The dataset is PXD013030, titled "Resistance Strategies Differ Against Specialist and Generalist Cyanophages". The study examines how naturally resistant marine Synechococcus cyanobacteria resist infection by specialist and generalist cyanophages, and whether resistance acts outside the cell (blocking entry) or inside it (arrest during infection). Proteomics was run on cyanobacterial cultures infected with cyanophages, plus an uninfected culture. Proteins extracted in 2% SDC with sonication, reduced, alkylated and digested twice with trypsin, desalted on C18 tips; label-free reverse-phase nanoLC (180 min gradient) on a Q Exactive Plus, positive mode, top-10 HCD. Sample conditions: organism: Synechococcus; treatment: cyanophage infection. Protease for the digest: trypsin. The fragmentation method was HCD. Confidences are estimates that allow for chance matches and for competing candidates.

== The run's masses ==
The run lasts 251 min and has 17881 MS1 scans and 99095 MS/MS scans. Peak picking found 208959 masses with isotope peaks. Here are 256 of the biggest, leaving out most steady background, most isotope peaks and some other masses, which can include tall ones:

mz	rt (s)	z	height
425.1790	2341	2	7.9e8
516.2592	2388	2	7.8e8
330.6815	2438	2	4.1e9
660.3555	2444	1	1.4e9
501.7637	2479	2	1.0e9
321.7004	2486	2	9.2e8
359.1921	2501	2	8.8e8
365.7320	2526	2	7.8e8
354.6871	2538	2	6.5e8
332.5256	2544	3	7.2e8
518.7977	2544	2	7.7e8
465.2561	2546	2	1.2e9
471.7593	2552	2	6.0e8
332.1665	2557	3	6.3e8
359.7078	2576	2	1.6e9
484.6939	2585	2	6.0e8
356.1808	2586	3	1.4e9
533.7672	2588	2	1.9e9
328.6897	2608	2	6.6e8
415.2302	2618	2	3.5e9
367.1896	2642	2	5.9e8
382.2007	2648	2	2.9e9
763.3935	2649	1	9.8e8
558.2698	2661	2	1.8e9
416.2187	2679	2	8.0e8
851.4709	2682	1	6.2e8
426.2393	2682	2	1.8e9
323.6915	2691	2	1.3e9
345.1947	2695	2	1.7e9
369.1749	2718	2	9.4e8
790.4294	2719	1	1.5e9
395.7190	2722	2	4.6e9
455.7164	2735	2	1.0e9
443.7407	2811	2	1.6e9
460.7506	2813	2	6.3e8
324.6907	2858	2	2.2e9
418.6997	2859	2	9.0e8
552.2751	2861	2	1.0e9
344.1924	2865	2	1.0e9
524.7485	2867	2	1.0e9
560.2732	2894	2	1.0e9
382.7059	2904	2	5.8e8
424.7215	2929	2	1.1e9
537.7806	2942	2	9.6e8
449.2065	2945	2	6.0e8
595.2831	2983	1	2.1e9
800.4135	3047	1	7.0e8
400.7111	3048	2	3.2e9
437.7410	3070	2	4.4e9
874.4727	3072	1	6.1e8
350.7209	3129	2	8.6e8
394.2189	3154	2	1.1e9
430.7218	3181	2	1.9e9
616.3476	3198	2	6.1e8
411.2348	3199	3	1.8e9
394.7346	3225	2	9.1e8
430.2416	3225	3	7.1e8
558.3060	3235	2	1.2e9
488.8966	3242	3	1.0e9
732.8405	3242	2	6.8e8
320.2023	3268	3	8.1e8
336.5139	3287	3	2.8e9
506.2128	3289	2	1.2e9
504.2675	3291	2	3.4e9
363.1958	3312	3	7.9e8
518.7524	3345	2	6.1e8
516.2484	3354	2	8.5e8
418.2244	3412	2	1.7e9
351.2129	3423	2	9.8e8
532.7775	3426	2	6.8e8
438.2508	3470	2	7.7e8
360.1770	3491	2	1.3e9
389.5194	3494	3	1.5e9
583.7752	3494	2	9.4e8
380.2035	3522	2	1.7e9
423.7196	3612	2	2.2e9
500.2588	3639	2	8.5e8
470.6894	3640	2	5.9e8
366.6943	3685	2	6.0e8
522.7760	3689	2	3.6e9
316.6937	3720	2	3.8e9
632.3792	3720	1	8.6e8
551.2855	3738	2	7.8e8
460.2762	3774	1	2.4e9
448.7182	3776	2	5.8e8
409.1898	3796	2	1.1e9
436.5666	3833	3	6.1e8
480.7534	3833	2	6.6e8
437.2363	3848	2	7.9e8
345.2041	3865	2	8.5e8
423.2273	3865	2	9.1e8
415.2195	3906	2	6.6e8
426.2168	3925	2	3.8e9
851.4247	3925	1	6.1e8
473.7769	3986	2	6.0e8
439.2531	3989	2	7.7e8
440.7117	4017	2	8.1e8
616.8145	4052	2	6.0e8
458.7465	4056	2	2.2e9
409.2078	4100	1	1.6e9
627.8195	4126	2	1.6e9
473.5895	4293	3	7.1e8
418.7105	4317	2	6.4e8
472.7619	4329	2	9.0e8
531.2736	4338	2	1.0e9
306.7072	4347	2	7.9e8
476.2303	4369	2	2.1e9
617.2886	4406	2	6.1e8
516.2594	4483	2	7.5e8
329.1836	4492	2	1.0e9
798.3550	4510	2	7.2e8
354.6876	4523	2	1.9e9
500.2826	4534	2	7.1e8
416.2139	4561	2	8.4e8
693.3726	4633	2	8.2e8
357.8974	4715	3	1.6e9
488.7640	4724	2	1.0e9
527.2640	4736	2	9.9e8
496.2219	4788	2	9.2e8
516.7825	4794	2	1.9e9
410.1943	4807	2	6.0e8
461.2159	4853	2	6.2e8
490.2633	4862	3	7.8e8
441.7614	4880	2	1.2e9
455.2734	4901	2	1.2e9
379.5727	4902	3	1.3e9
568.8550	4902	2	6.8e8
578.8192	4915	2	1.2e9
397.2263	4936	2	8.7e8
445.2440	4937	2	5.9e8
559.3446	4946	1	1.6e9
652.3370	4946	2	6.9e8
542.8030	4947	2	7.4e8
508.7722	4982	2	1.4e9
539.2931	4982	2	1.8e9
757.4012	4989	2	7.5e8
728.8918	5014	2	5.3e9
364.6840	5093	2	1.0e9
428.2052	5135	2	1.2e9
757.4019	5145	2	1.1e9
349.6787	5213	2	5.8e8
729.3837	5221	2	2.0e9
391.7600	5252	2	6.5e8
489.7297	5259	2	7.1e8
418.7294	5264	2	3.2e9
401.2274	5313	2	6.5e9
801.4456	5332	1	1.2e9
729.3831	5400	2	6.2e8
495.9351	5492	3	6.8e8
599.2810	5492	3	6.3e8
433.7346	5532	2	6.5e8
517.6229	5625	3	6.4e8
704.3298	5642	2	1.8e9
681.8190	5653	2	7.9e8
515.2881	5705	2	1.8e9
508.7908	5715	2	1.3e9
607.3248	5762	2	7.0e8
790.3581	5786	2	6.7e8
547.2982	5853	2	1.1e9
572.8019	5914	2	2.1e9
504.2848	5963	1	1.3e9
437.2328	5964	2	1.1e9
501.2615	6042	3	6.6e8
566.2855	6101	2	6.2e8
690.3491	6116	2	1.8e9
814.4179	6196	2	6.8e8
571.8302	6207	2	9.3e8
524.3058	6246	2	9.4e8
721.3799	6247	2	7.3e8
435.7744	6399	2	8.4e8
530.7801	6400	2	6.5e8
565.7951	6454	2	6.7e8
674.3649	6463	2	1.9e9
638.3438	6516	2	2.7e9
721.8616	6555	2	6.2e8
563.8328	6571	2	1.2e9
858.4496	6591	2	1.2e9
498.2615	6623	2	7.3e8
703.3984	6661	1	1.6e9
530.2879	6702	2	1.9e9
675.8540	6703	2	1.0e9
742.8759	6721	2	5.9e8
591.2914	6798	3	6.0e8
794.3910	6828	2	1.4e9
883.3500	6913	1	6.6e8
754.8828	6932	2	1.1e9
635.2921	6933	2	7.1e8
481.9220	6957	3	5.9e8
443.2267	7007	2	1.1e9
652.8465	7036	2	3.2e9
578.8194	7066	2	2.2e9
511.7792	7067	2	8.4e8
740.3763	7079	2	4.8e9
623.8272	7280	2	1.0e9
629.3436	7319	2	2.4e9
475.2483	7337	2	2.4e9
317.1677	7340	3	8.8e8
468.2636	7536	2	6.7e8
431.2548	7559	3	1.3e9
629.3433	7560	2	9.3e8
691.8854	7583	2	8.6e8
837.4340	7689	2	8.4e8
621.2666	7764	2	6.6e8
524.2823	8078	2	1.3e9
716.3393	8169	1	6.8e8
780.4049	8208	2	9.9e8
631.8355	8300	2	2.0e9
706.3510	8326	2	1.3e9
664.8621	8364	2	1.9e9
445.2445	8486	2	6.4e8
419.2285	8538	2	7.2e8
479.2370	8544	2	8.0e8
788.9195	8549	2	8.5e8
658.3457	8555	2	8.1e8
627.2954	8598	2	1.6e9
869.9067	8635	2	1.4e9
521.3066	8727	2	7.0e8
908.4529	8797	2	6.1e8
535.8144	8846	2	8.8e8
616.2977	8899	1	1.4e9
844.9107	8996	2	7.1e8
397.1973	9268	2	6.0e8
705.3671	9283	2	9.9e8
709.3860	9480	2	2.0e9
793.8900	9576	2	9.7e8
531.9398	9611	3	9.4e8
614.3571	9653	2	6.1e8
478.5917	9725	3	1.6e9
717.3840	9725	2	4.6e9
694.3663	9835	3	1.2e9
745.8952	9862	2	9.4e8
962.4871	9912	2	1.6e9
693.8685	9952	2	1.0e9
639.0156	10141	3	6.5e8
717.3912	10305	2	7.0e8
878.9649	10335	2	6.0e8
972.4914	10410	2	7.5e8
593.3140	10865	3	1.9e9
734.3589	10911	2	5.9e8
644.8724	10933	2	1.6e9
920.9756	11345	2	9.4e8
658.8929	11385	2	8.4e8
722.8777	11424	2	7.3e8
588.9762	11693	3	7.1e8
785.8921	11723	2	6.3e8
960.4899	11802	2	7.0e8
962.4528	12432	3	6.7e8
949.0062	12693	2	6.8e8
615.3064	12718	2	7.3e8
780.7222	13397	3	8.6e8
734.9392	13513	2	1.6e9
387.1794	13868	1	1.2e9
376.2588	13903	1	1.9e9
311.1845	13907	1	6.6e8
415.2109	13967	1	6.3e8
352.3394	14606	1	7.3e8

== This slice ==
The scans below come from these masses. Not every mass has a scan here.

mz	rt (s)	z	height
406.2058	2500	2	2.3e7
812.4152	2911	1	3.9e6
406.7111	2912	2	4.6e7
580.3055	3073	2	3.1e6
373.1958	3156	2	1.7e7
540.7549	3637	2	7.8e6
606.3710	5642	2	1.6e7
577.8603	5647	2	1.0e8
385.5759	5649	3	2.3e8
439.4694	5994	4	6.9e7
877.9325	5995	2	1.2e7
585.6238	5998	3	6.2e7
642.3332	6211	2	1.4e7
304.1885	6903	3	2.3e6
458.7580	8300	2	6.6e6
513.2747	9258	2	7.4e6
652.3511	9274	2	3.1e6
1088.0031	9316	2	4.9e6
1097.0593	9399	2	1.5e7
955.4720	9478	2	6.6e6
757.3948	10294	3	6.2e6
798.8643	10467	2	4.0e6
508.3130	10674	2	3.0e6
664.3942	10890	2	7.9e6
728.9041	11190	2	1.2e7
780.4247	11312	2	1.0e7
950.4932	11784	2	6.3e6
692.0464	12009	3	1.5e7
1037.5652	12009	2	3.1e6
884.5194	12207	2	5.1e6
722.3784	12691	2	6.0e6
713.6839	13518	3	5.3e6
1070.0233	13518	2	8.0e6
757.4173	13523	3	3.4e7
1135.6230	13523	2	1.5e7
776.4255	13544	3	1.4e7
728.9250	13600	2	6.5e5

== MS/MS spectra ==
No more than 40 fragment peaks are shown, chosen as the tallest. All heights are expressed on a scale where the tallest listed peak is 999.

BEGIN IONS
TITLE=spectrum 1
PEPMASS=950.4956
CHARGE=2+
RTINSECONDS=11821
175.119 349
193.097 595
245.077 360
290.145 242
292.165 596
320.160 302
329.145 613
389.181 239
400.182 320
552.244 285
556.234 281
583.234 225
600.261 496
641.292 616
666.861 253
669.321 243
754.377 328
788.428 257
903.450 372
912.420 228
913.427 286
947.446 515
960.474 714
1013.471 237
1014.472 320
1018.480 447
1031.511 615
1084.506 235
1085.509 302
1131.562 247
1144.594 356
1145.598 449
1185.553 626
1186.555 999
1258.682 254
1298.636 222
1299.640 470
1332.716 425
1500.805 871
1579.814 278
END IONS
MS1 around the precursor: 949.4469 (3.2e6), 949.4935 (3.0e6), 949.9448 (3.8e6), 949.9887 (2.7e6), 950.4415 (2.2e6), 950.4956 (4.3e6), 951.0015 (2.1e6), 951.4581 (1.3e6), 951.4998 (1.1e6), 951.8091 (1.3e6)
Candidate: AEQAPAPTAELLLYAADR
Certainty: 90%
What each peak is: 1500.805 y14 | 329.145 b3 | 1332.716 y12 | 175.119 y1 | 400.182 b4 | 666.861 y12^2 | 290.145 y2

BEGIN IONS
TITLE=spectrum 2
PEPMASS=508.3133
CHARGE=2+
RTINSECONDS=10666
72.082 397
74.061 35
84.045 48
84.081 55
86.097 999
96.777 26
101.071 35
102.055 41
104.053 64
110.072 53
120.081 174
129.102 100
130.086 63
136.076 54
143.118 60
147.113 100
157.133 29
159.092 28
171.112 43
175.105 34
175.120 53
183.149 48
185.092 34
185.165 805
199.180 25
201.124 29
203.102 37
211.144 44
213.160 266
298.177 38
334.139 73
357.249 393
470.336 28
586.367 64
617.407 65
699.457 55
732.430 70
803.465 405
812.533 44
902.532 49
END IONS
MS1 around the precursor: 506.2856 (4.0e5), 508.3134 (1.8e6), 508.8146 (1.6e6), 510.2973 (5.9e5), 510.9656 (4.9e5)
Candidate: LVADFLPLK
Certainty: 99%
What each peak is: 86.097 imm. L/I | 185.165 a2 | 803.465 y7 | 72.082 imm. V | 357.249 y3 | 213.160 b2 | 120.081 imm. F | 129.102 y1-H2O | 147.113 y1 | 334.139 internal ADF | 732.430 y6 | 617.407 y5 | 130.086 y1-NH3 | 143.118 internal VA-CO | 84.081 imm. K-NH3 | 902.532 y8 | 183.149 internal LP-CO | 211.144 internal LP | 171.112 internal VA | 470.336 y4

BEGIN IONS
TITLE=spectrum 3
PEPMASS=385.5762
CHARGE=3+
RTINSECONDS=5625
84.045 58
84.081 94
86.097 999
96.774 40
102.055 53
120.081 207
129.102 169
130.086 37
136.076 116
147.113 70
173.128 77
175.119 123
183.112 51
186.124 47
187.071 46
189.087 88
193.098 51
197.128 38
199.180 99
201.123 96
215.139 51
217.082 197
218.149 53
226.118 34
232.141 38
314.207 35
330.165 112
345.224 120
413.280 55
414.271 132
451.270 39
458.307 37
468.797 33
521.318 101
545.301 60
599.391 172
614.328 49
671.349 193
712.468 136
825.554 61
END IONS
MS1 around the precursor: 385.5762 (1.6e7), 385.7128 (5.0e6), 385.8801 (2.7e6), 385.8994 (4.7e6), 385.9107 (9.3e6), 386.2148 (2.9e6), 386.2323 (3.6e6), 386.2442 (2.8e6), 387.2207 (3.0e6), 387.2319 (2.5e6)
Candidate: LSELLGKPVAK
Certainty: 99%
What each peak is: 86.097 imm. L/I | 217.082 internal SE | 599.391 y6 | 129.102 y1-H2O | 712.468 y7 | 414.271 y4 | 330.165 b3 | 521.318 y10^2 | 201.123 b2 | 84.081 imm. K-NH3 | 189.087 internal SE-CO | 173.128 a2 | 147.113 y1 | 825.554 y8 | 84.045 imm. E-H2O | 413.280 y8^2 | 218.149 y2 | 102.055 imm. E | 183.112 b2-H2O | 186.124 internal GK | 197.128 internal PV | 130.086 y1-NH3 | 468.797 y9-H2O^2

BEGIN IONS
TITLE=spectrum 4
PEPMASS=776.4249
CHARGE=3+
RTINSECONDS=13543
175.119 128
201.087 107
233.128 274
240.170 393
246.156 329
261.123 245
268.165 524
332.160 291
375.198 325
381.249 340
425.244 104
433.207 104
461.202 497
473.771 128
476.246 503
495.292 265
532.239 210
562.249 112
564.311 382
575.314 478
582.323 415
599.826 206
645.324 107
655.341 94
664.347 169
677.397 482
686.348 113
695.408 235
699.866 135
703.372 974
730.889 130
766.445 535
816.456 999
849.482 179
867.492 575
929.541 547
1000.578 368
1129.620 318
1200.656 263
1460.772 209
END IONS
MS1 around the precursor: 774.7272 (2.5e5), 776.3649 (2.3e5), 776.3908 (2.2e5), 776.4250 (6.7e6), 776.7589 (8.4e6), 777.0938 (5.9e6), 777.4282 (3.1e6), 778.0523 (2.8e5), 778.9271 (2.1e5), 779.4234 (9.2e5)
Candidate: [Carbamidomethyl]-PLLNSLATPYAEALLQVTEAR
Certainty: 55%
What each peak is: 816.456 y7 | 703.372 y6 | 867.492 b8 | 929.541 y8 | 766.445 b7 | 268.165 b2 | 476.246 y4 | 461.202 internal PYAE | 677.397 b6-H2O | 575.314 y5 | 582.323 b5 | 240.170 a2 | 564.311 b5-H2O | 1000.578 y9 | 381.249 b3 | 246.156 y2 | 375.198 y3 | 1129.620 y10 | 332.160 internal PYA | 233.128 internal PY-CO | 495.292 b4 | 1200.656 y11 | 261.123 internal PY | 695.408 b6 | 532.239 internal PYAEA | 1460.772 y13 | 849.482 b8-H2O | 730.889 y13^2 | 175.119 y1 | 686.348 y6-NH3 | 201.087 internal AE | 645.324 internal PYAEAL | 433.207 internal ATPY

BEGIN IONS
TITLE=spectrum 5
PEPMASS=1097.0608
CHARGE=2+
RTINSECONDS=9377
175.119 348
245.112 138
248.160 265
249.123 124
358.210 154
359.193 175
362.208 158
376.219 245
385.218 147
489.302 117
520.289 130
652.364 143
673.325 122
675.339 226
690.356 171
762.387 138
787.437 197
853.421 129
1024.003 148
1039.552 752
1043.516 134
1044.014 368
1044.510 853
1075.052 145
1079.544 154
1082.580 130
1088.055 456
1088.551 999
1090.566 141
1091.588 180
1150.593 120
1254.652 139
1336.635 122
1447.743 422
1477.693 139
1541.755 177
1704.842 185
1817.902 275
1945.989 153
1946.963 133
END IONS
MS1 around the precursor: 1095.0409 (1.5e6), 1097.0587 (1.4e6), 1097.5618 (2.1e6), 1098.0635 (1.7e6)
Candidate: DLRPLPEAQAYGTEYIQTK
Certainty: 99%
What each peak is: 1088.551 precursor-NH3^2 | 1039.552 y18^2 | 1088.055 precursor-H2O^2 | 1817.902 b16 | 248.160 y2 | 376.219 y3 | 1704.842 b15 | 1091.588 b10 | 1541.755 b14 | 359.193 y3-NH3 | 358.210 y3-H2O | 1945.989 b17 | 1024.003 b18^2 | 385.218 b3 | 652.364 y5 | 1254.652 b11 | 762.387 b14-H2O^2 | 1946.963 y17-H2O | 489.302 y4

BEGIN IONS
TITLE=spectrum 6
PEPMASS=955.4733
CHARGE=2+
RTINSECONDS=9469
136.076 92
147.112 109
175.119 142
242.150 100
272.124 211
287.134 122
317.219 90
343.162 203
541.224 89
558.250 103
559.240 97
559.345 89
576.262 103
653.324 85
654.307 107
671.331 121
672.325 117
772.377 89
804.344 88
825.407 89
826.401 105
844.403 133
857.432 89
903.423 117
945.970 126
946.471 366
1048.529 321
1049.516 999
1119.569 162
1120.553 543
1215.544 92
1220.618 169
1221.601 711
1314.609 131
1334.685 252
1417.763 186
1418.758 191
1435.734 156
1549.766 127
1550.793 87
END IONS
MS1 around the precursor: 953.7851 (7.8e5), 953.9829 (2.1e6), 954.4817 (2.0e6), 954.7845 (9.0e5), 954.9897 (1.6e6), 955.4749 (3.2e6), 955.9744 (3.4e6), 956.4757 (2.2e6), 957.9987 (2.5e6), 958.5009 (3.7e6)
Candidate: STTANTLTAPYN[Deamidated]DLEAVK
Certainty: 90%
What each peak is: 1049.516 y9 | 1221.601 y11 | 1120.553 y10 | 946.471 precursor-H2O^2 | 1334.685 y12 | 272.124 b3-H2O | 343.162 b4-H2O | 1435.734 y13 | 844.403 b9-NH3 | 1549.766 y14 | 287.134 internal TAN | 671.331 b7-H2O | 672.325 b7-NH3 | 147.112 y1 | 576.262 b6 | 558.250 b6-H2O | 559.240 b6-NH3 | 136.076 imm. Y | 317.219 y3 | 559.345 y5 | 772.377 b8-H2O

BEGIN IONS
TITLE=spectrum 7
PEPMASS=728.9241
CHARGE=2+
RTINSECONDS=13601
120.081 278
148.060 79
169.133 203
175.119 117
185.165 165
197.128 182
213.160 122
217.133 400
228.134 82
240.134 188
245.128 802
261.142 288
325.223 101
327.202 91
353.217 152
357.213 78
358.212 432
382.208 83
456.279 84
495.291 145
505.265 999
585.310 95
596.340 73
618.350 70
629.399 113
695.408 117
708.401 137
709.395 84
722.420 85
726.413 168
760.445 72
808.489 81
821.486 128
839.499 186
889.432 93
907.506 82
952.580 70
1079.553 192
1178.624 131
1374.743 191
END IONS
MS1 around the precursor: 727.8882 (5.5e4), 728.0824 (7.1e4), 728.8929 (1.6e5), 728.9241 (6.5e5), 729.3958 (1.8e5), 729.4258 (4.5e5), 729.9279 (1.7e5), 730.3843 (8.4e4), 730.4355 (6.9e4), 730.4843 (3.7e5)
Candidate: QVVSVAAALIPFLE
Certainty: 99%
What each peak is: 505.265 y4 | 358.212 internal IPF | 261.142 y2 | 120.081 imm. F | 839.499 b9 | 726.413 b8 | 495.291 b5-H2O | 708.401 b8-H2O | 821.486 b9-H2O | 327.202 b3 | 228.134 b2 | 148.060 y1 | 357.213 internal VSVA | 618.350 y5 | 952.580 b10

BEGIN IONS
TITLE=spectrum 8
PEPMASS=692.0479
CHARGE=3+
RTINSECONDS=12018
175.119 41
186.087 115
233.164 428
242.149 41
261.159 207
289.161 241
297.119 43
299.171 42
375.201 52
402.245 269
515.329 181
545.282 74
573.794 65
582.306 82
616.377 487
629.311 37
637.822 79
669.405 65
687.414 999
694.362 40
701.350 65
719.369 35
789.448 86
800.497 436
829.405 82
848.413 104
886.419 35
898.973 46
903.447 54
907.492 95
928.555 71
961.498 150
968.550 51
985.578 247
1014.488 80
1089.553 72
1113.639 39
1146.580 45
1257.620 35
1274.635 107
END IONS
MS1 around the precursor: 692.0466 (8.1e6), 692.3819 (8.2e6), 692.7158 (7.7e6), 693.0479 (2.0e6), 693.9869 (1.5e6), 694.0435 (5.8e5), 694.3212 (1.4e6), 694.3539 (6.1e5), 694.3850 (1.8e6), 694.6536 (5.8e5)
Candidate: FLNSKEELQGQIATLLGGR
Certainty: 99%
What each peak is: 687.414 y7 | 616.377 y6 | 800.497 y8 | 233.164 a2 | 402.245 y4 | 985.578 y10 | 289.161 y3 | 261.159 b2 | 515.329 y5 | 961.498 b8 | 186.087 internal QG | 1274.635 b11 | 848.413 b7 | 907.492 y17^2 | 637.822 b11^2 | 545.282 b9^2 | 1089.553 b9 | 928.555 y9 | 573.794 b10^2 | 669.405 y7-H2O | 375.201 b3 | 968.550 y10-NH3 | 898.973 y17-NH3^2 | 1146.580 b10 | 299.171 internal LQG | 242.149 internal LQ | 175.119 y1 | 694.362 b12^2 | 1113.639 y11 | 629.311 b11-NH3^2 | 1257.620 b11-NH3 | 719.369 b6

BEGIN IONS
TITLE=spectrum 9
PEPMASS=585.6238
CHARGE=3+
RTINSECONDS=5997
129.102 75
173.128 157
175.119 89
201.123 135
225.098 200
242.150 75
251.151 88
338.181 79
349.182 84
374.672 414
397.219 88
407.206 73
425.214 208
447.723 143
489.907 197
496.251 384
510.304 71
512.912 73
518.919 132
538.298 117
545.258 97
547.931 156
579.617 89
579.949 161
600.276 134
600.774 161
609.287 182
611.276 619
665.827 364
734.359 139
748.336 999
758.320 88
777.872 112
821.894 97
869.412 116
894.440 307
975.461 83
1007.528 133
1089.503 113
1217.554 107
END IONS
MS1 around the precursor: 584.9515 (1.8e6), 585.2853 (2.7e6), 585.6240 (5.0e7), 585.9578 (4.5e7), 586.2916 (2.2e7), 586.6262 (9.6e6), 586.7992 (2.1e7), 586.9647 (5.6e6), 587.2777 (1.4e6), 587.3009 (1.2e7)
Candidate: LSSHLQNNIHDFSSR
Certainty: 99%
What each peak is: 748.336 y6 | 611.276 y5 | 374.672 y6^2 | 496.251 y4 | 665.827 y11^2 | 894.440 b8 | 425.214 b4 | 225.098 internal SH | 489.907 y12^3 | 609.287 y10^2 | 600.774 y10-NH3^2 | 579.949 precursor-NH3^3 | 173.128 a2 | 547.931 y14^3 | 447.723 b8^2 | 734.359 y12^2 | 201.123 b2 | 600.276 y10-H2O^2 | 1007.528 b9 | 518.919 y13^3 | 538.298 b5 | 1089.503 y9 | 777.872 y13^2 | 1217.554 y10 | 545.258 y9^2 | 579.617 precursor-H2O^3 | 175.119 y1 | 397.219 a4 | 251.151 internal HL | 349.182 y3 | 975.461 y8 | 338.181 internal SHL | 242.150 internal LQ | 407.206 b4-H2O | 510.304 a5

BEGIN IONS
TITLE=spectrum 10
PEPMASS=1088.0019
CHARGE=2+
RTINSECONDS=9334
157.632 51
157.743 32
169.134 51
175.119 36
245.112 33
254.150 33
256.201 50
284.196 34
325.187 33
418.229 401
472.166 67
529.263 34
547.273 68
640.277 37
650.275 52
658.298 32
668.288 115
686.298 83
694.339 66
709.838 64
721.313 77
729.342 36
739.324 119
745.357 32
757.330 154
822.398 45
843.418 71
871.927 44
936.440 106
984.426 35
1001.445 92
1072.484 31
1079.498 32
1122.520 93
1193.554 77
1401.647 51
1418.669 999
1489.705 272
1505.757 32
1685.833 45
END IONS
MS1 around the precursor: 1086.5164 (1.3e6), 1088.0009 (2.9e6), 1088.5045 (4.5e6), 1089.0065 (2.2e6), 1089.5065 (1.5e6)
Candidate: ESTDGPVAPQAWNQFEPSSK
Certainty: 99%
What each peak is: 1418.669 y12 | 418.229 y4 | 1489.705 y13 | 757.330 b8 | 739.324 b8-H2O | 668.288 b7-H2O | 936.440 y8 | 1122.520 y9 | 686.298 b7 | 1193.554 y10 | 843.418 y15^2 | 547.273 y5 | 472.166 b5-H2O | 694.339 y6 | 709.838 y12^2 | 1401.647 y12-NH3 | 822.398 y7 | 1685.833 y15 | 871.927 y16^2 | 729.342 a8 | 529.263 y5-H2O | 254.150 internal GPV | 325.187 internal GPVA | 745.357 y13^2 | 1079.498 precursor-NH3^2

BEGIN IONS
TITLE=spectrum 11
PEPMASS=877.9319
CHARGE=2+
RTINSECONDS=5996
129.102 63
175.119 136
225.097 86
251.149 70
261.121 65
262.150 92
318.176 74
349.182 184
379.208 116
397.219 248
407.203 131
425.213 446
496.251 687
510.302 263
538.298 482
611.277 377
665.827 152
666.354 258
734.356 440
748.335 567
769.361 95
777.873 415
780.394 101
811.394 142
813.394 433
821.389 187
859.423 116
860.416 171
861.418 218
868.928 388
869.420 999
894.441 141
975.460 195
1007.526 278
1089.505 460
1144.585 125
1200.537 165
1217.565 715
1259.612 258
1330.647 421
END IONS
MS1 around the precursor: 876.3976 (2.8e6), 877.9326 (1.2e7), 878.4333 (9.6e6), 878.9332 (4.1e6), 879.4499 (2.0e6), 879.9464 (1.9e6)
Same neutral mass as scan 9, in a different charge state and at about the same time. Shared peaks include scan 9's y5, y6, y8, y9, y10, y11^2, y12^2 and y13^2.
Candidate: LSSHLQNNIHDFSSR
Certainty: 99%
What each peak is: 869.420 precursor-NH3^2 | 1217.565 y10 | 496.251 y4 | 748.335 y6 | 538.298 b5 | 1089.505 y9 | 425.213 b4 | 734.356 y12^2 | 1330.647 y11 | 777.873 y13^2 | 868.928 precursor-H2O^2 | 611.277 y5 | 1007.526 b9 | 510.302 a5 | 1259.612 b11 | 666.354 b6 | 397.219 a4 | 861.418 y7 | 975.460 y8 | 821.389 y14^2 | 349.182 y3 | 1200.537 y10-NH3 | 665.827 y11^2 | 894.441 b8 | 175.119 y1 | 407.203 b4-H2O | 1144.585 b10 | 379.208 internal HLQ | 780.394 b7 | 769.361 y13-NH3^2 | 262.150 y2 | 225.097 internal SH | 251.149 internal HL

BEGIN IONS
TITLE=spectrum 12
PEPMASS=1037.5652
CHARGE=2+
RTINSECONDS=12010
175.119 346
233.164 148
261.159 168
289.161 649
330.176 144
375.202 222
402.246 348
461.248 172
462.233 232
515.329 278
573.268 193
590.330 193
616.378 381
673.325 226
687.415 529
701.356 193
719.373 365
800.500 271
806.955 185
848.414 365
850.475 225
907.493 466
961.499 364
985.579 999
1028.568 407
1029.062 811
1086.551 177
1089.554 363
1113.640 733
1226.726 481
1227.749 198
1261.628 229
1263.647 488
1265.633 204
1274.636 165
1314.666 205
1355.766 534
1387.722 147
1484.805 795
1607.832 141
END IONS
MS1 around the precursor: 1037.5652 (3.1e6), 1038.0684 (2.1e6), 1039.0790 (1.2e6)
The same neutral mass as scan 8, at another charge and at about the same time. Shared peaks include that scan's y4, y5, y6, y7, y8, y10, y11 and y17^2.
Candidate: FLNSKEELQGQIATLLGGR
Certainty: 99%
What each peak is: 985.579 y10 | 1029.062 precursor-NH3^2 | 1484.805 y14 | 1113.640 y11 | 289.161 y3 | 1355.766 y13 | 687.415 y7 | 1226.726 y12 | 907.493 y17^2 | 1028.568 precursor-H2O^2 | 616.378 y6 | 719.373 b6 | 848.414 b7 | 961.499 b8 | 1089.554 b9 | 402.246 y4 | 175.119 y1 | 515.329 y5 | 800.500 y8 | 462.233 b4 | 850.475 y16^2 | 375.202 b3 | 590.330 b5 | 701.356 b6-H2O | 806.955 y15^2 | 261.159 b2 | 1274.636 b11 | 233.164 a2 | 1387.722 b12 | 330.176 internal NSK

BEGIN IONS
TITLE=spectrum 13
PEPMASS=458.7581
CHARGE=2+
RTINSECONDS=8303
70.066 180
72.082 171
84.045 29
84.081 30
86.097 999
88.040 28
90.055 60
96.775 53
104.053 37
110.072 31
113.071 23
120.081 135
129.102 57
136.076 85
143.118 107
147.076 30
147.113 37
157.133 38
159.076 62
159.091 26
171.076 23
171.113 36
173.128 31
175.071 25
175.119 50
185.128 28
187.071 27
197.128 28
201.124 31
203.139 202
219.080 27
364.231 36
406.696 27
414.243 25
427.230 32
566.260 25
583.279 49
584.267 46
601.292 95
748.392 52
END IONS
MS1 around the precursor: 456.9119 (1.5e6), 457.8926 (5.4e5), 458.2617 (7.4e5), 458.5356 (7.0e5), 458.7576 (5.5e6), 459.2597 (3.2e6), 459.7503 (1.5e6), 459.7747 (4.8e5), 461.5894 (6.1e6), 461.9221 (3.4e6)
Candidate: SSLGANAILA
Certainty: 70%
What each peak is: 86.097 imm. L/I | 203.139 y2 | 143.118 internal LG-CO | 601.292 b7 | 90.055 y1 | 583.279 b7-H2O | 584.267 b7-NH3 | 171.113 internal LG | 201.124 internal SL | 173.128 internal SL-CO | 147.076 a2 | 185.128 y2-H2O | 175.071 b2

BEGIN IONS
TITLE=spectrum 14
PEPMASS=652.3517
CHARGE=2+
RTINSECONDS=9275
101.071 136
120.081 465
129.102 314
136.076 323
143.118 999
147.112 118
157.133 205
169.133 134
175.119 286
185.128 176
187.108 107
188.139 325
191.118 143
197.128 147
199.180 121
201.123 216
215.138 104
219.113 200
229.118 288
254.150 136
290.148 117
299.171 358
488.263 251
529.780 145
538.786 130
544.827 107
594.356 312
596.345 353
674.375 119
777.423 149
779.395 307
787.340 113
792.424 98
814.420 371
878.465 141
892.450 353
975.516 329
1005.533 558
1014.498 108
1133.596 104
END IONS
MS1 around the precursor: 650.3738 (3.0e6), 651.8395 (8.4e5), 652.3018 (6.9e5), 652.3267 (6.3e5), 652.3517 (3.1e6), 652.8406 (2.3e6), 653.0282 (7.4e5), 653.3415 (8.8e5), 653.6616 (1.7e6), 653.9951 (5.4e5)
Candidate: [Carbamidomethyl]-LQLDATFSPVR
Certainty: 85%
What each peak is: 143.118 a1 | 1005.533 y9 | 120.081 imm. F | 299.171 b2 | 892.450 y8 | 175.119 y1 | 777.423 y7 | 101.071 imm. Q | 1133.596 y10

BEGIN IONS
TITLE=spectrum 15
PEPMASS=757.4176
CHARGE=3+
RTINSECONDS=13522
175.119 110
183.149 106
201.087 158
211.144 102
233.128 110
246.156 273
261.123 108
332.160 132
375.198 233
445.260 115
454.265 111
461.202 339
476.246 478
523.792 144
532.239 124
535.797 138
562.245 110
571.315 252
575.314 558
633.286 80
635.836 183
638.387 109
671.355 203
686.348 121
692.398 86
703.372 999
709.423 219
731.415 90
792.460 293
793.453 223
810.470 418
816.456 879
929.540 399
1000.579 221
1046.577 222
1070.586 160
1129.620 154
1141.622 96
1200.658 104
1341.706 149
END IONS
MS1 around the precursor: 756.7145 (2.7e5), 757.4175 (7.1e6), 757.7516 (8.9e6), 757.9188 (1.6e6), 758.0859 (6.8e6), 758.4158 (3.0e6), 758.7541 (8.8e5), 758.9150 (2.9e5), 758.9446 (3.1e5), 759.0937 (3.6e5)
Candidate: PLLNSLATPYAEALLQVTEAR
Certainty: 99%
What each peak is: 703.372 y6 | 816.456 y7 | 575.314 y5 | 476.246 y4 | 810.470 b8 | 929.540 y8 | 461.202 internal PYAE | 792.460 b8-H2O | 246.156 y2 | 375.198 y3 | 1000.579 y9 | 709.423 b7 | 1070.586 b10 | 201.087 internal AE | 1129.620 y10 | 1341.706 b13 | 332.160 internal PYA | 532.239 internal PYAEA | 686.348 y6-NH3 | 233.128 internal PY-CO | 175.119 y1 | 638.387 b6 | 261.123 internal PY | 183.149 a2 | 1200.658 y11 | 211.144 b2 | 1141.622 b11 | 692.398 b7-NH3

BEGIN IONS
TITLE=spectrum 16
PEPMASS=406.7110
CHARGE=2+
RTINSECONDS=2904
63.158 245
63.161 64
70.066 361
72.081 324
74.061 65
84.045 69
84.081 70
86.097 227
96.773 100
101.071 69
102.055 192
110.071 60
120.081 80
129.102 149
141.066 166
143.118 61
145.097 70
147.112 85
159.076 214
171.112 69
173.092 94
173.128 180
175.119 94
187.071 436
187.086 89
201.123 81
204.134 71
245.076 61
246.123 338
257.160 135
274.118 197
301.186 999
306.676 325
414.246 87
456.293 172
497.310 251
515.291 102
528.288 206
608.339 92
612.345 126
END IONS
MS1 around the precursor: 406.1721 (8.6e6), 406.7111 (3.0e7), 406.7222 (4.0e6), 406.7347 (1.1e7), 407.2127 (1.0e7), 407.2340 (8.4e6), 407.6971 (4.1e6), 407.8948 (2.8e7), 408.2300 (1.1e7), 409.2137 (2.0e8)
Candidate: ADEPVPGK
Certainty: 98%
What each peak is: 301.186 y3 | 187.071 b2 | 70.066 imm. P | 72.081 imm. V | 497.310 y5 | 159.076 a2 | 102.055 imm. E | 129.102 y1-H2O | 608.339 y6-H2O | 147.112 y1 | 204.134 y2 | 84.081 imm. K-NH3 | 84.045 imm. E-H2O | 245.076 internal DE

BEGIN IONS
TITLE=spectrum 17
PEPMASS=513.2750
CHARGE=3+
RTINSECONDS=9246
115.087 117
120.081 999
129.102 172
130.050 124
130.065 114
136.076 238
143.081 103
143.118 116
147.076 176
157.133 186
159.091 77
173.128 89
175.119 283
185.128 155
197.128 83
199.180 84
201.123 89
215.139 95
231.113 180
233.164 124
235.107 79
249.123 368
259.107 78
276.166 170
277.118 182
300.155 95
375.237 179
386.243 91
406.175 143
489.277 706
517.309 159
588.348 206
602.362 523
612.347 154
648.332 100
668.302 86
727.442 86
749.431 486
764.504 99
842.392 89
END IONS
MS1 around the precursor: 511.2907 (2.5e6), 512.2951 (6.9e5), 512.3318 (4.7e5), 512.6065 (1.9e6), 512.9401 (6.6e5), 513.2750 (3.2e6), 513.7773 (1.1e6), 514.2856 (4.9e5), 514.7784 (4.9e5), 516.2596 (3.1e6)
Candidate: AAELEYGTLATLQR with an M+2 precursor
Certainty: 75%
What each peak is: 175.119 y1 | 136.076 imm. Y | 588.348 y5 | 517.309 y4 | 115.087 a2 | 143.081 b2

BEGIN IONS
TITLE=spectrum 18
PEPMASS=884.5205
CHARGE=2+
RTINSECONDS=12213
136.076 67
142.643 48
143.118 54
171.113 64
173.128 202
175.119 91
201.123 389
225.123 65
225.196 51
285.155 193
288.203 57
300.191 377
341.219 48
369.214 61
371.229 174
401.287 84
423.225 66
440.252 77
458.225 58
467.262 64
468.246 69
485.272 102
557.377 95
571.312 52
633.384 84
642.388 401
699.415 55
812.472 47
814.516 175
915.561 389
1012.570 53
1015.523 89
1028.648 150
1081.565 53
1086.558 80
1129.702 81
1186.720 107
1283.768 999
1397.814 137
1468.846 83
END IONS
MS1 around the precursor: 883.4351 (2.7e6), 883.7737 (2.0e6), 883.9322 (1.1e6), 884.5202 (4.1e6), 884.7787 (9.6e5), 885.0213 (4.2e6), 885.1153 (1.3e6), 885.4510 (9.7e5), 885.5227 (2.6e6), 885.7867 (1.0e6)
Candidate: SIVANPGTITGSIGVILR
Certainty: 99%
What each peak is: 1283.768 y13 | 642.388 y13^2 | 201.123 b2 | 915.561 y9 | 300.191 b3 | 173.128 a2 | 285.155 internal VAN | 814.516 y8 | 371.229 b4 | 1028.648 y10 | 1397.814 y14 | 1186.720 y12 | 485.272 b5 | 557.377 y5 | 175.119 y1 | 633.384 y13-H2O^2 | 401.287 y3 | 1468.846 y15 | 1129.702 y11 | 468.246 b5-NH3 | 171.113 internal VA | 467.262 b5-H2O | 369.214 internal PGTI | 288.203 y2 | 699.415 y14^2 | 143.118 internal VA-CO

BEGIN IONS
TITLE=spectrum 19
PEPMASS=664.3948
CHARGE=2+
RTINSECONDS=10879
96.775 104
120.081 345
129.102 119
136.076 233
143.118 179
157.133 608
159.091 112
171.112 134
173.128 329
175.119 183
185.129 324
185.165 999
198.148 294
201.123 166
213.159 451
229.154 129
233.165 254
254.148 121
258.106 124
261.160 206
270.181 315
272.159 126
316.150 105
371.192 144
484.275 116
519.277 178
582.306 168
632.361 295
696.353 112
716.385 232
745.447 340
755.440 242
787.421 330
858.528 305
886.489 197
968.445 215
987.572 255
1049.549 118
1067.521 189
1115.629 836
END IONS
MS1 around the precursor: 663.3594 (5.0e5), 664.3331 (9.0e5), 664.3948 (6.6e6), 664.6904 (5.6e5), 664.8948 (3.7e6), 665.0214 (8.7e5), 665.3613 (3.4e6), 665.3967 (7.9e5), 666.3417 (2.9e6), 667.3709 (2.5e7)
Candidate: VLGAELILTEAAK
Certainty: 99%
What each peak is: 185.165 a2 | 1115.629 y11 | 213.159 b2 | 745.447 y7 | 270.181 b3 | 858.528 y8 | 632.361 y6 | 987.572 y9 | 143.118 internal LG-CO | 519.277 y5 | 201.123 y2-NH3 | 371.192 internal LGAE | 171.112 internal LG | 272.159 y3-NH3 | 258.106 internal GAE | 129.102 y1-H2O

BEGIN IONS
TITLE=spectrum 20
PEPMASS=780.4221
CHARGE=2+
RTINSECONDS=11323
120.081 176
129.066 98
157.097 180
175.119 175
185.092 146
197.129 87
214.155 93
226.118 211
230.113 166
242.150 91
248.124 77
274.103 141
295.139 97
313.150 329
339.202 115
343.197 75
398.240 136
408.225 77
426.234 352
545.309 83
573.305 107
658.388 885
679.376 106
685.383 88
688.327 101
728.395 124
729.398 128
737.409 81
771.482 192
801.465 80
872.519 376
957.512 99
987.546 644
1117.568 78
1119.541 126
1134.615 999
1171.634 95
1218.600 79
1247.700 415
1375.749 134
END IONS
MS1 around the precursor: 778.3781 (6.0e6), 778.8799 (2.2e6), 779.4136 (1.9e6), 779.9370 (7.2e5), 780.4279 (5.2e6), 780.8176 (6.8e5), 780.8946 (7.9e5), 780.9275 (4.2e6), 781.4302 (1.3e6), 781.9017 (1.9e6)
Candidate: SPQLFDTLPLSSVR
Certainty: 99%
What each peak is: 1134.615 y10 | 658.388 y6 | 987.546 y9 | 1247.700 y11 | 872.519 y8 | 426.234 b4 | 313.150 b3 | 226.118 internal PQ | 157.097 a2 | 120.081 imm. F | 175.119 y1 | 185.092 b2 | 398.240 a4 | 1375.749 y12 | 728.395 y13-NH3^2 | 339.202 internal PQL | 573.305 b5 | 679.376 y12-H2O^2 | 688.327 b6 | 295.139 b3-H2O | 214.155 internal QL-CO | 242.150 internal QL | 545.309 a5 | 408.225 b4-H2O

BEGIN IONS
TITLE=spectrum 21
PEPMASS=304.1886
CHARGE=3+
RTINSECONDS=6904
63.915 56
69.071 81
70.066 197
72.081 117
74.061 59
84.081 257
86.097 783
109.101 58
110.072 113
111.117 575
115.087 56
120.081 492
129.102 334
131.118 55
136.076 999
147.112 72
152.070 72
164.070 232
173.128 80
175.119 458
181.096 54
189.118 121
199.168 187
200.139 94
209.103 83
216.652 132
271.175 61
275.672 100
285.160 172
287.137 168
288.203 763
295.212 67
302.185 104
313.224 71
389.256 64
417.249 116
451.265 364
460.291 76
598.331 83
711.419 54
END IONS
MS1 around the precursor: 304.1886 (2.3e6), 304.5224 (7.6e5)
Candidate: AKLFYLR
Certainty: 99%
What each peak is: 136.076 imm. Y | 86.097 imm. L/I | 288.203 y2 | 120.081 imm. F | 175.119 y1 | 451.265 y3 | 84.081 imm. K-NH3 | 200.139 b2 | 598.331 y4 | 460.291 b4 | 313.224 b3 | 295.212 b3-H2O | 389.256 internal KLF | 271.175 y2-NH3 | 711.419 y5

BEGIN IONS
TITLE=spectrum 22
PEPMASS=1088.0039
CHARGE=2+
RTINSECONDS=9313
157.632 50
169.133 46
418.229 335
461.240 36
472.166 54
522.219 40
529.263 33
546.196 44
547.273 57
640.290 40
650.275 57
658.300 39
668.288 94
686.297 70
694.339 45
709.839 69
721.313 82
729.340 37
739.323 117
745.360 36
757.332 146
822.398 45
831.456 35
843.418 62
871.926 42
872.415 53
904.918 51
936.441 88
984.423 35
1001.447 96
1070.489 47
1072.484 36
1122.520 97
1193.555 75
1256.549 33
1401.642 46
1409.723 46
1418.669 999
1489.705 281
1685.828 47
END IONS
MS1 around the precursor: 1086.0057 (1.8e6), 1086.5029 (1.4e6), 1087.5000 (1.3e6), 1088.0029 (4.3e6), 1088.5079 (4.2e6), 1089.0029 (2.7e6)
The same precursor as scan 10 and at about the same time. Shared peaks include scan 10's y10, y12, y12^2, y13, y13^2, y15, y15^2 and y16^2.
Candidate: ESTDGPVAPQAWNQFEPSSK
Certainty: 99%
What each peak is: 1418.669 y12 | 418.229 y4 | 1489.705 y13 | 757.332 b8 | 739.323 b8-H2O | 1122.520 y9 | 668.288 b7-H2O | 936.441 y8 | 1193.555 y10 | 686.297 b7 | 709.839 y12^2 | 843.418 y15^2 | 547.273 y5 | 472.166 b5-H2O | 1685.828 y15 | 1401.642 y12-NH3 | 694.339 y6 | 822.398 y7 | 871.926 y16^2 | 658.300 a7 | 729.340 a8 | 745.360 y13^2 | 529.263 y5-H2O

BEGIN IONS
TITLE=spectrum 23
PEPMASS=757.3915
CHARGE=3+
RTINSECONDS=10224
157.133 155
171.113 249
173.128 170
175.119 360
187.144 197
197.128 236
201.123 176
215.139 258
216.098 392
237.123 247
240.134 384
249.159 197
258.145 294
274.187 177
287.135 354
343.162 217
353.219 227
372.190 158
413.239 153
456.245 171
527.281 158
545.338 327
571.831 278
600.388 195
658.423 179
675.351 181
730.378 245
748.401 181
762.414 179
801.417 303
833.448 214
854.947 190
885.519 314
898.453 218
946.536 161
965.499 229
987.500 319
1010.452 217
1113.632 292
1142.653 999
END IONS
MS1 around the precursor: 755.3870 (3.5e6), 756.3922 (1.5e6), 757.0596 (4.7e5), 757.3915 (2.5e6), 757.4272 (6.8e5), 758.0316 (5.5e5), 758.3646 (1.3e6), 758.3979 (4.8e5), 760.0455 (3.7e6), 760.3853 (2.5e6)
Candidate: TLLM[Oxidation]SPAM[Oxidation]VAAAAVHGQVTDVR
Certainty: 90%
What each peak is: 175.119 y1 | 215.139 b2 | 237.123 y4-NH3^2 | 730.378 b7 | 197.128 b2-H2O | 898.453 y18^2 | 187.144 a2 | 854.947 y17^2 | 274.187 y2 | 456.245 y8^2 | 372.190 y3-NH3

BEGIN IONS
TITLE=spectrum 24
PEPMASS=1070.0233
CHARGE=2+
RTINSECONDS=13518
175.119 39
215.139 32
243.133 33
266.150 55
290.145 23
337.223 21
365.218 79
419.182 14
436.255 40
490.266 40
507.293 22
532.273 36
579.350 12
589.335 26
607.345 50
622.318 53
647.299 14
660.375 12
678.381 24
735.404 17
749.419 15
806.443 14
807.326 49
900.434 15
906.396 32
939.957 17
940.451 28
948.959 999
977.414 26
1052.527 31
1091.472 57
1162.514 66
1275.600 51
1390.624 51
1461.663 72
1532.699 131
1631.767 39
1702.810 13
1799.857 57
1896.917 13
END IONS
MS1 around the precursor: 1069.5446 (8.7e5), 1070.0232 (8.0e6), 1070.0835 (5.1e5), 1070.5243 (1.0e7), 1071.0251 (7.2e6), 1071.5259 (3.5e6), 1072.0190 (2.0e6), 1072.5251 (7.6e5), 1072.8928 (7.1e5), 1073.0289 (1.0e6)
Candidate: ELPPAVAADLANAVC[Carbamidomethyl]DLEDR
Certainty: 99%
What each peak is: 948.959 y18^2 | 1532.699 y14 | 365.218 internal PPAV | 1461.663 y13 | 1162.514 y10 | 1799.857 y17 | 1091.472 y9 | 266.150 internal PPA | 1275.600 y11 | 1390.624 y12 | 607.345 b6 | 807.326 y6 | 490.266 b5-H2O | 436.255 internal PPAVA | 1631.767 y15 | 175.119 y1 | 532.273 y4 | 243.133 b2 | 906.396 y7 | 215.139 a2 | 940.451 y18-NH3^2 | 589.335 b6-H2O | 678.381 b7 | 290.145 y2 | 507.293 internal PPAVAA | 939.957 y18-H2O^2 | 749.419 b8 | 900.434 y17^2 | 647.299 y5 | 1702.810 y16 | 1896.917 y18 | 579.350 a6 | 660.375 b7-H2O

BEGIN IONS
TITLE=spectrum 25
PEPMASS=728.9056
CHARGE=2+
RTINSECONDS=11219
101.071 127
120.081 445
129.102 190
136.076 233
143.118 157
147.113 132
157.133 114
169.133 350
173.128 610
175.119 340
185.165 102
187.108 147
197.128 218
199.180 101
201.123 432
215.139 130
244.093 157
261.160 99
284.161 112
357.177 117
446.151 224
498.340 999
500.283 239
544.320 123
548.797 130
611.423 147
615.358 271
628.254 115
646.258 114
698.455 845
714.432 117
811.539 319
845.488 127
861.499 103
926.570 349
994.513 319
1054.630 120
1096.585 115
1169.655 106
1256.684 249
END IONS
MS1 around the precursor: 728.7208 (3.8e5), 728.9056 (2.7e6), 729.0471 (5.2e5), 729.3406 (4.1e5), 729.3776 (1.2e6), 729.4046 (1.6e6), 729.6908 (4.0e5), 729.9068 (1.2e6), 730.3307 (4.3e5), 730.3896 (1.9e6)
Candidate: SLSDQDISIPLLR
Certainty: 99%
What each peak is: 498.340 y4 | 698.455 y6 | 173.128 a2 | 201.123 b2 | 926.570 y8 | 175.119 y1 | 811.539 y7 | 1256.684 y11 | 446.151 internal SDQD | 244.093 internal DQ | 611.423 y5 | 101.071 imm. Q | 1054.630 y9 | 357.177 internal QDI | 628.254 b6-H2O | 1169.655 y10

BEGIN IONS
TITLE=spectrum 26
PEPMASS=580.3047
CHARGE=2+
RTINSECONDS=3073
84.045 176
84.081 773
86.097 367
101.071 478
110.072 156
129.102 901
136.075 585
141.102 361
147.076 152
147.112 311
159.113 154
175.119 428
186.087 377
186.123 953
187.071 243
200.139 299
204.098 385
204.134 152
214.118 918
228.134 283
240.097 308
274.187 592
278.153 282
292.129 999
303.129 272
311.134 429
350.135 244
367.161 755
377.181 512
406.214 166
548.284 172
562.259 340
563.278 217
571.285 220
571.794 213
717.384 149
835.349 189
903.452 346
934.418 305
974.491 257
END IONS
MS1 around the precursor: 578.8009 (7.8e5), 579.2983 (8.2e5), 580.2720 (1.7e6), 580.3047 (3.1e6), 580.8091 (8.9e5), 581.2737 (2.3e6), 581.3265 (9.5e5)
Candidate: K[Carbamidomethyl]AADATGVDVR
Certainty: 80%
Alternative assignments: [Carbamidomethyl]-KAADATGVDVR, probability 10%
Too few site-determining ions to place the modification firmly.
What each peak is, taking the likeliest candidate: 274.187 y2 | 175.119 y1 | 903.452 y9 | 974.491 y10 | 571.794 precursor-NH3^2 | 717.384 y7

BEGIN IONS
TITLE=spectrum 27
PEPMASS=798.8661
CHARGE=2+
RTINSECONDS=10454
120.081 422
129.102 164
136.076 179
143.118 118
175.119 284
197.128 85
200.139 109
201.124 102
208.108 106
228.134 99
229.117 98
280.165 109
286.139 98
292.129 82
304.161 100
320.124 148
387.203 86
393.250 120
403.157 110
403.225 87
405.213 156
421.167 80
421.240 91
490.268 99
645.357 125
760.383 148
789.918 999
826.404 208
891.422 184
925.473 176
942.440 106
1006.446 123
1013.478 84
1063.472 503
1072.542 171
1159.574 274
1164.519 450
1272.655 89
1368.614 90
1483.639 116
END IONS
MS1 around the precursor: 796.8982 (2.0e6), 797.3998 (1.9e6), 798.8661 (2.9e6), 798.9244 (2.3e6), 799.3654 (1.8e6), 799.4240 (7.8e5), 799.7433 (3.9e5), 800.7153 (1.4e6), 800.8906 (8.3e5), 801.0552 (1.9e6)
Candidate: IN[Deamidated]GFTGDMDELVER
Certainty: 99%
What each peak is: 1063.472 y9 | 1164.519 y10 | 120.081 imm. F | 175.119 y1 | 891.422 y7 | 320.124 internal N[Deamidated]GF | 760.383 y6 | 645.357 y5 | 1006.446 y8 | 1483.639 y13 | 201.124 a2 | 304.161 y2 | 286.139 b3 | 229.117 b2 | 1368.614 y12 | 403.225 y3

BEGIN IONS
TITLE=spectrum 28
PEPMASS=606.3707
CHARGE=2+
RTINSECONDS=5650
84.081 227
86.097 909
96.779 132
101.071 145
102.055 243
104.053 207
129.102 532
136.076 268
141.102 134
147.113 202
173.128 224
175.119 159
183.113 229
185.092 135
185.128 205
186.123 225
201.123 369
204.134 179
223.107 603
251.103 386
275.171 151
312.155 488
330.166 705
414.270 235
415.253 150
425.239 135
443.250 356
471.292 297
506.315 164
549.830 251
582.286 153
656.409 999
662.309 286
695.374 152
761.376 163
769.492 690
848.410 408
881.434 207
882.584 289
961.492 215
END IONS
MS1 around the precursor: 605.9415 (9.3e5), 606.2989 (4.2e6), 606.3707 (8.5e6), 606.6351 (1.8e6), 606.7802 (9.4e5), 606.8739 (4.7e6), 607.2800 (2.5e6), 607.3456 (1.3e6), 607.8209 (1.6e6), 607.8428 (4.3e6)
Candidate: LSELLGK[Carbamidomethyl]PVAK
Certainty: 30%
Alternative assignments: LSELLGKPVAK[Carbamidomethyl], probability 20%
Too few site-determining ions to place the modification firmly.
What each peak is, taking the likeliest candidate: 656.409 y6 | 86.097 imm. L/I | 330.166 b3 | 769.492 y7 | 129.102 y1-H2O | 312.155 b3-H2O | 201.123 b2 | 443.250 b4 | 882.584 y8 | 549.830 y10^2 | 102.055 imm. E | 414.270 y4 | 183.113 b2-H2O | 84.081 imm. K-NH3 | 173.128 a2 | 147.113 y1 | 506.315 y9^2 | 415.253 a4 | 425.239 b4-H2O

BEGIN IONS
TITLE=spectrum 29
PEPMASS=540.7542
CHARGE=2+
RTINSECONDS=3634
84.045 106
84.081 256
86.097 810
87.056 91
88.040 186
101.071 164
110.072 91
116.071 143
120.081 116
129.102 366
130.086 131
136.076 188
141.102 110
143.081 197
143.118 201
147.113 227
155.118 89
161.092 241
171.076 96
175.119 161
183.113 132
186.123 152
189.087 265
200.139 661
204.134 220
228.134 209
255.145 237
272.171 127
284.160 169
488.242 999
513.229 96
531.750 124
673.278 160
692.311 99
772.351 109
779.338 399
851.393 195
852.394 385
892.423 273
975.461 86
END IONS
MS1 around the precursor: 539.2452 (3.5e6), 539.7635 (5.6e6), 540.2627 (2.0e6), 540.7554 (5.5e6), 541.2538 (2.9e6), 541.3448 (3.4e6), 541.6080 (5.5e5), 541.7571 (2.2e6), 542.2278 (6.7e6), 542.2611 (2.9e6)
Candidate: STLSDSEVDK
Certainty: 85%
What each peak is: 86.097 imm. L/I | 779.338 y7 | 129.102 y1-H2O | 892.423 y8 | 189.087 b2 | 84.081 imm. K-NH3 | 161.092 a2 | 147.113 y1 | 88.040 imm. D | 284.160 b3-H2O | 130.086 y1-NH3 | 531.750 precursor-H2O^2 | 84.045 imm. E-H2O | 692.311 y6 | 171.076 b2-H2O | 975.461 y9-H2O

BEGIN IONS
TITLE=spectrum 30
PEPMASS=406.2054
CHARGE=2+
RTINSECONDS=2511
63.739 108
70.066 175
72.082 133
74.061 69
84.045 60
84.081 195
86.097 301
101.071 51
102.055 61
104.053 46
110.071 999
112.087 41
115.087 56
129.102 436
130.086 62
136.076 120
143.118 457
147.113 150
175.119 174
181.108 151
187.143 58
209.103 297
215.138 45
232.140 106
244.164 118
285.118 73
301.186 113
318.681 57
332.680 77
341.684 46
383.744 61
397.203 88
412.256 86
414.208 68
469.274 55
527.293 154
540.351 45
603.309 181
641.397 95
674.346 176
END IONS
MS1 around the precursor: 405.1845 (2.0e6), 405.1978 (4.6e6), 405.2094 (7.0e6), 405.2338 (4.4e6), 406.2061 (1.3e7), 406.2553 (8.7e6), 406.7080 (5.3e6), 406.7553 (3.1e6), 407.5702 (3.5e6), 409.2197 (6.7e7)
Candidate: HALEEGR
Certainty: 99%
What each peak is: 110.071 imm. H | 86.097 imm. L/I | 209.103 b2 | 603.309 y5 | 674.346 y6 | 175.119 y1 | 181.108 a2 | 232.140 y2 | 397.203 precursor-H2O^2 | 102.055 imm. E | 84.045 imm. E-H2O | 112.087 imm. R-NH3

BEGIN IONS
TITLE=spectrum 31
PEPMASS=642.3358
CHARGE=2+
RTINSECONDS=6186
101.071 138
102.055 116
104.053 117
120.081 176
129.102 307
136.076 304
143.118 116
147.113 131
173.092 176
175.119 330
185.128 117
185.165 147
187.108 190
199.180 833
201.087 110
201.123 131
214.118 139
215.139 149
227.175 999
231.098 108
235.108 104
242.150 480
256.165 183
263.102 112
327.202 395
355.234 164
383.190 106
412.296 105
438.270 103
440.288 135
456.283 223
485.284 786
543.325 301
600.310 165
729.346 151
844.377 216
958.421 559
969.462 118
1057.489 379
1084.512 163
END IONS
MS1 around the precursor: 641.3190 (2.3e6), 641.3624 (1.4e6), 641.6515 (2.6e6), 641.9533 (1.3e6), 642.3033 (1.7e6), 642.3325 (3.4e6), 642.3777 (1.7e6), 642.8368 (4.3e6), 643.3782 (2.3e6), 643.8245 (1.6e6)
Candidate: LLVNDEDPNVR
Certainty: 99%
What each peak is: 227.175 b2 | 199.180 a2 | 485.284 y4 | 958.421 y8 | 327.202 internal LVN | 1057.489 y9 | 175.119 y1 | 844.377 y7 | 600.310 y5 | 729.346 y6 | 214.118 internal VN | 440.288 b4 | 102.055 imm. E

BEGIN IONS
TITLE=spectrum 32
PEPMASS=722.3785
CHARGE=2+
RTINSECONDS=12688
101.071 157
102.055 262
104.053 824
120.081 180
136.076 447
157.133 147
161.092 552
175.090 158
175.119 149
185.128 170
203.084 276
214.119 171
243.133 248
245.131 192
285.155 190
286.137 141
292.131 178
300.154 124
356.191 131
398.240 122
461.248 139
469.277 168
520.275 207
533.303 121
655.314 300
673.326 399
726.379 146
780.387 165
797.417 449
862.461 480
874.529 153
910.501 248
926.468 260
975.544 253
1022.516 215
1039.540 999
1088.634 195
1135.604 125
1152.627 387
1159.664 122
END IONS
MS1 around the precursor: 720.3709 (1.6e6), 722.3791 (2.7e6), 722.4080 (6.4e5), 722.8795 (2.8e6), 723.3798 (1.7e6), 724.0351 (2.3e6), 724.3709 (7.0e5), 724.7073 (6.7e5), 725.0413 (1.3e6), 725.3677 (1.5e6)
Candidate: LGELNAQALELMAA
Certainty: 99%
What each peak is: 1039.540 b10 | 104.053 imm. M | 161.092 y2 | 797.417 b8 | 1152.627 b11 | 203.084 internal MA | 102.055 imm. E | 243.133 internal EL | 910.501 b9 | 1022.516 b10-NH3 | 245.131 internal LM | 292.131 y3 | 185.128 internal AL | 780.387 b8-NH3 | 175.090 internal MA-CO | 101.071 imm. Q | 157.133 internal AL-CO | 726.379 b7 | 1135.604 b11-NH3 | 300.154 b3

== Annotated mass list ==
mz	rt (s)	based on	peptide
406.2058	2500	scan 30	HALEEGR
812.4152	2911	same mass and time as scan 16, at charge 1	ADEPVPGK
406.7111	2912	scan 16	ADEPVPGK
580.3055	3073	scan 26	K[Carbamidomethyl]AADATGVDVR (site uncertain)
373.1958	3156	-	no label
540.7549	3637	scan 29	STLSDSEVDK
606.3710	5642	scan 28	LSELLGK[Carbamidomethyl]PVAK (only a guess)
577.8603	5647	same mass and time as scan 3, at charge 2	LSELLGKPVAK
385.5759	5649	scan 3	LSELLGKPVAK
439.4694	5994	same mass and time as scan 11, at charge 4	LSSHLQNNIHDFSSR
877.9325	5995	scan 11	LSSHLQNNIHDFSSR
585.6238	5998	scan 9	LSSHLQNNIHDFSSR
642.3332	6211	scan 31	LLVNDEDPNVR
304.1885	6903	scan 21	AKLFYLR
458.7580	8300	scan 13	SSLGANAILA (uncertain)
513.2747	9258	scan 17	AAELEYGTLATLQR with an M+2 precursor (uncertain)
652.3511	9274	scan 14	[Carbamidomethyl]-LQLDATFSPVR
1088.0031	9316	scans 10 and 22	ESTDGPVAPQAWNQFEPSSK
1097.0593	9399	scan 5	DLRPLPEAQAYGTEYIQTK
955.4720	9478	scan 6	STTANTLTAPYN[Deamidated]DLEAVK
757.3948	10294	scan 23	TLLM[Oxidation]SPAM[Oxidation]VAAAAVHGQVTDVR
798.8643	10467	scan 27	IN[Deamidated]GFTGDMDELVER
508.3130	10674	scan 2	LVADFLPLK
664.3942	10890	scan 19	VLGAELILTEAAK
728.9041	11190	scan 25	SLSDQDISIPLLR
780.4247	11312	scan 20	SPQLFDTLPLSSVR
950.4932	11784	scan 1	AEQAPAPTAELLLYAADR
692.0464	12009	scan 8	FLNSKEELQGQIATLLGGR
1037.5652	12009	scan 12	FLNSKEELQGQIATLLGGR
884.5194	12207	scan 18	SIVANPGTITGSIGVILR
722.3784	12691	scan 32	LGELNAQALELMAA
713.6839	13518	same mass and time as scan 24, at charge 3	ELPPAVAADLANAVC[Carbamidomethyl]DLEDR
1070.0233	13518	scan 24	ELPPAVAADLANAVC[Carbamidomethyl]DLEDR
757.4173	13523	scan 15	PLLNSLATPYAEALLQVTEAR
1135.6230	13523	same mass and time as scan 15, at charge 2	PLLNSLATPYAEALLQVTEAR
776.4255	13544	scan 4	[Carbamidomethyl]-PLLNSLATPYAEALLQVTEAR (uncertain)
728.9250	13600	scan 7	QVVSVAAALIPFLE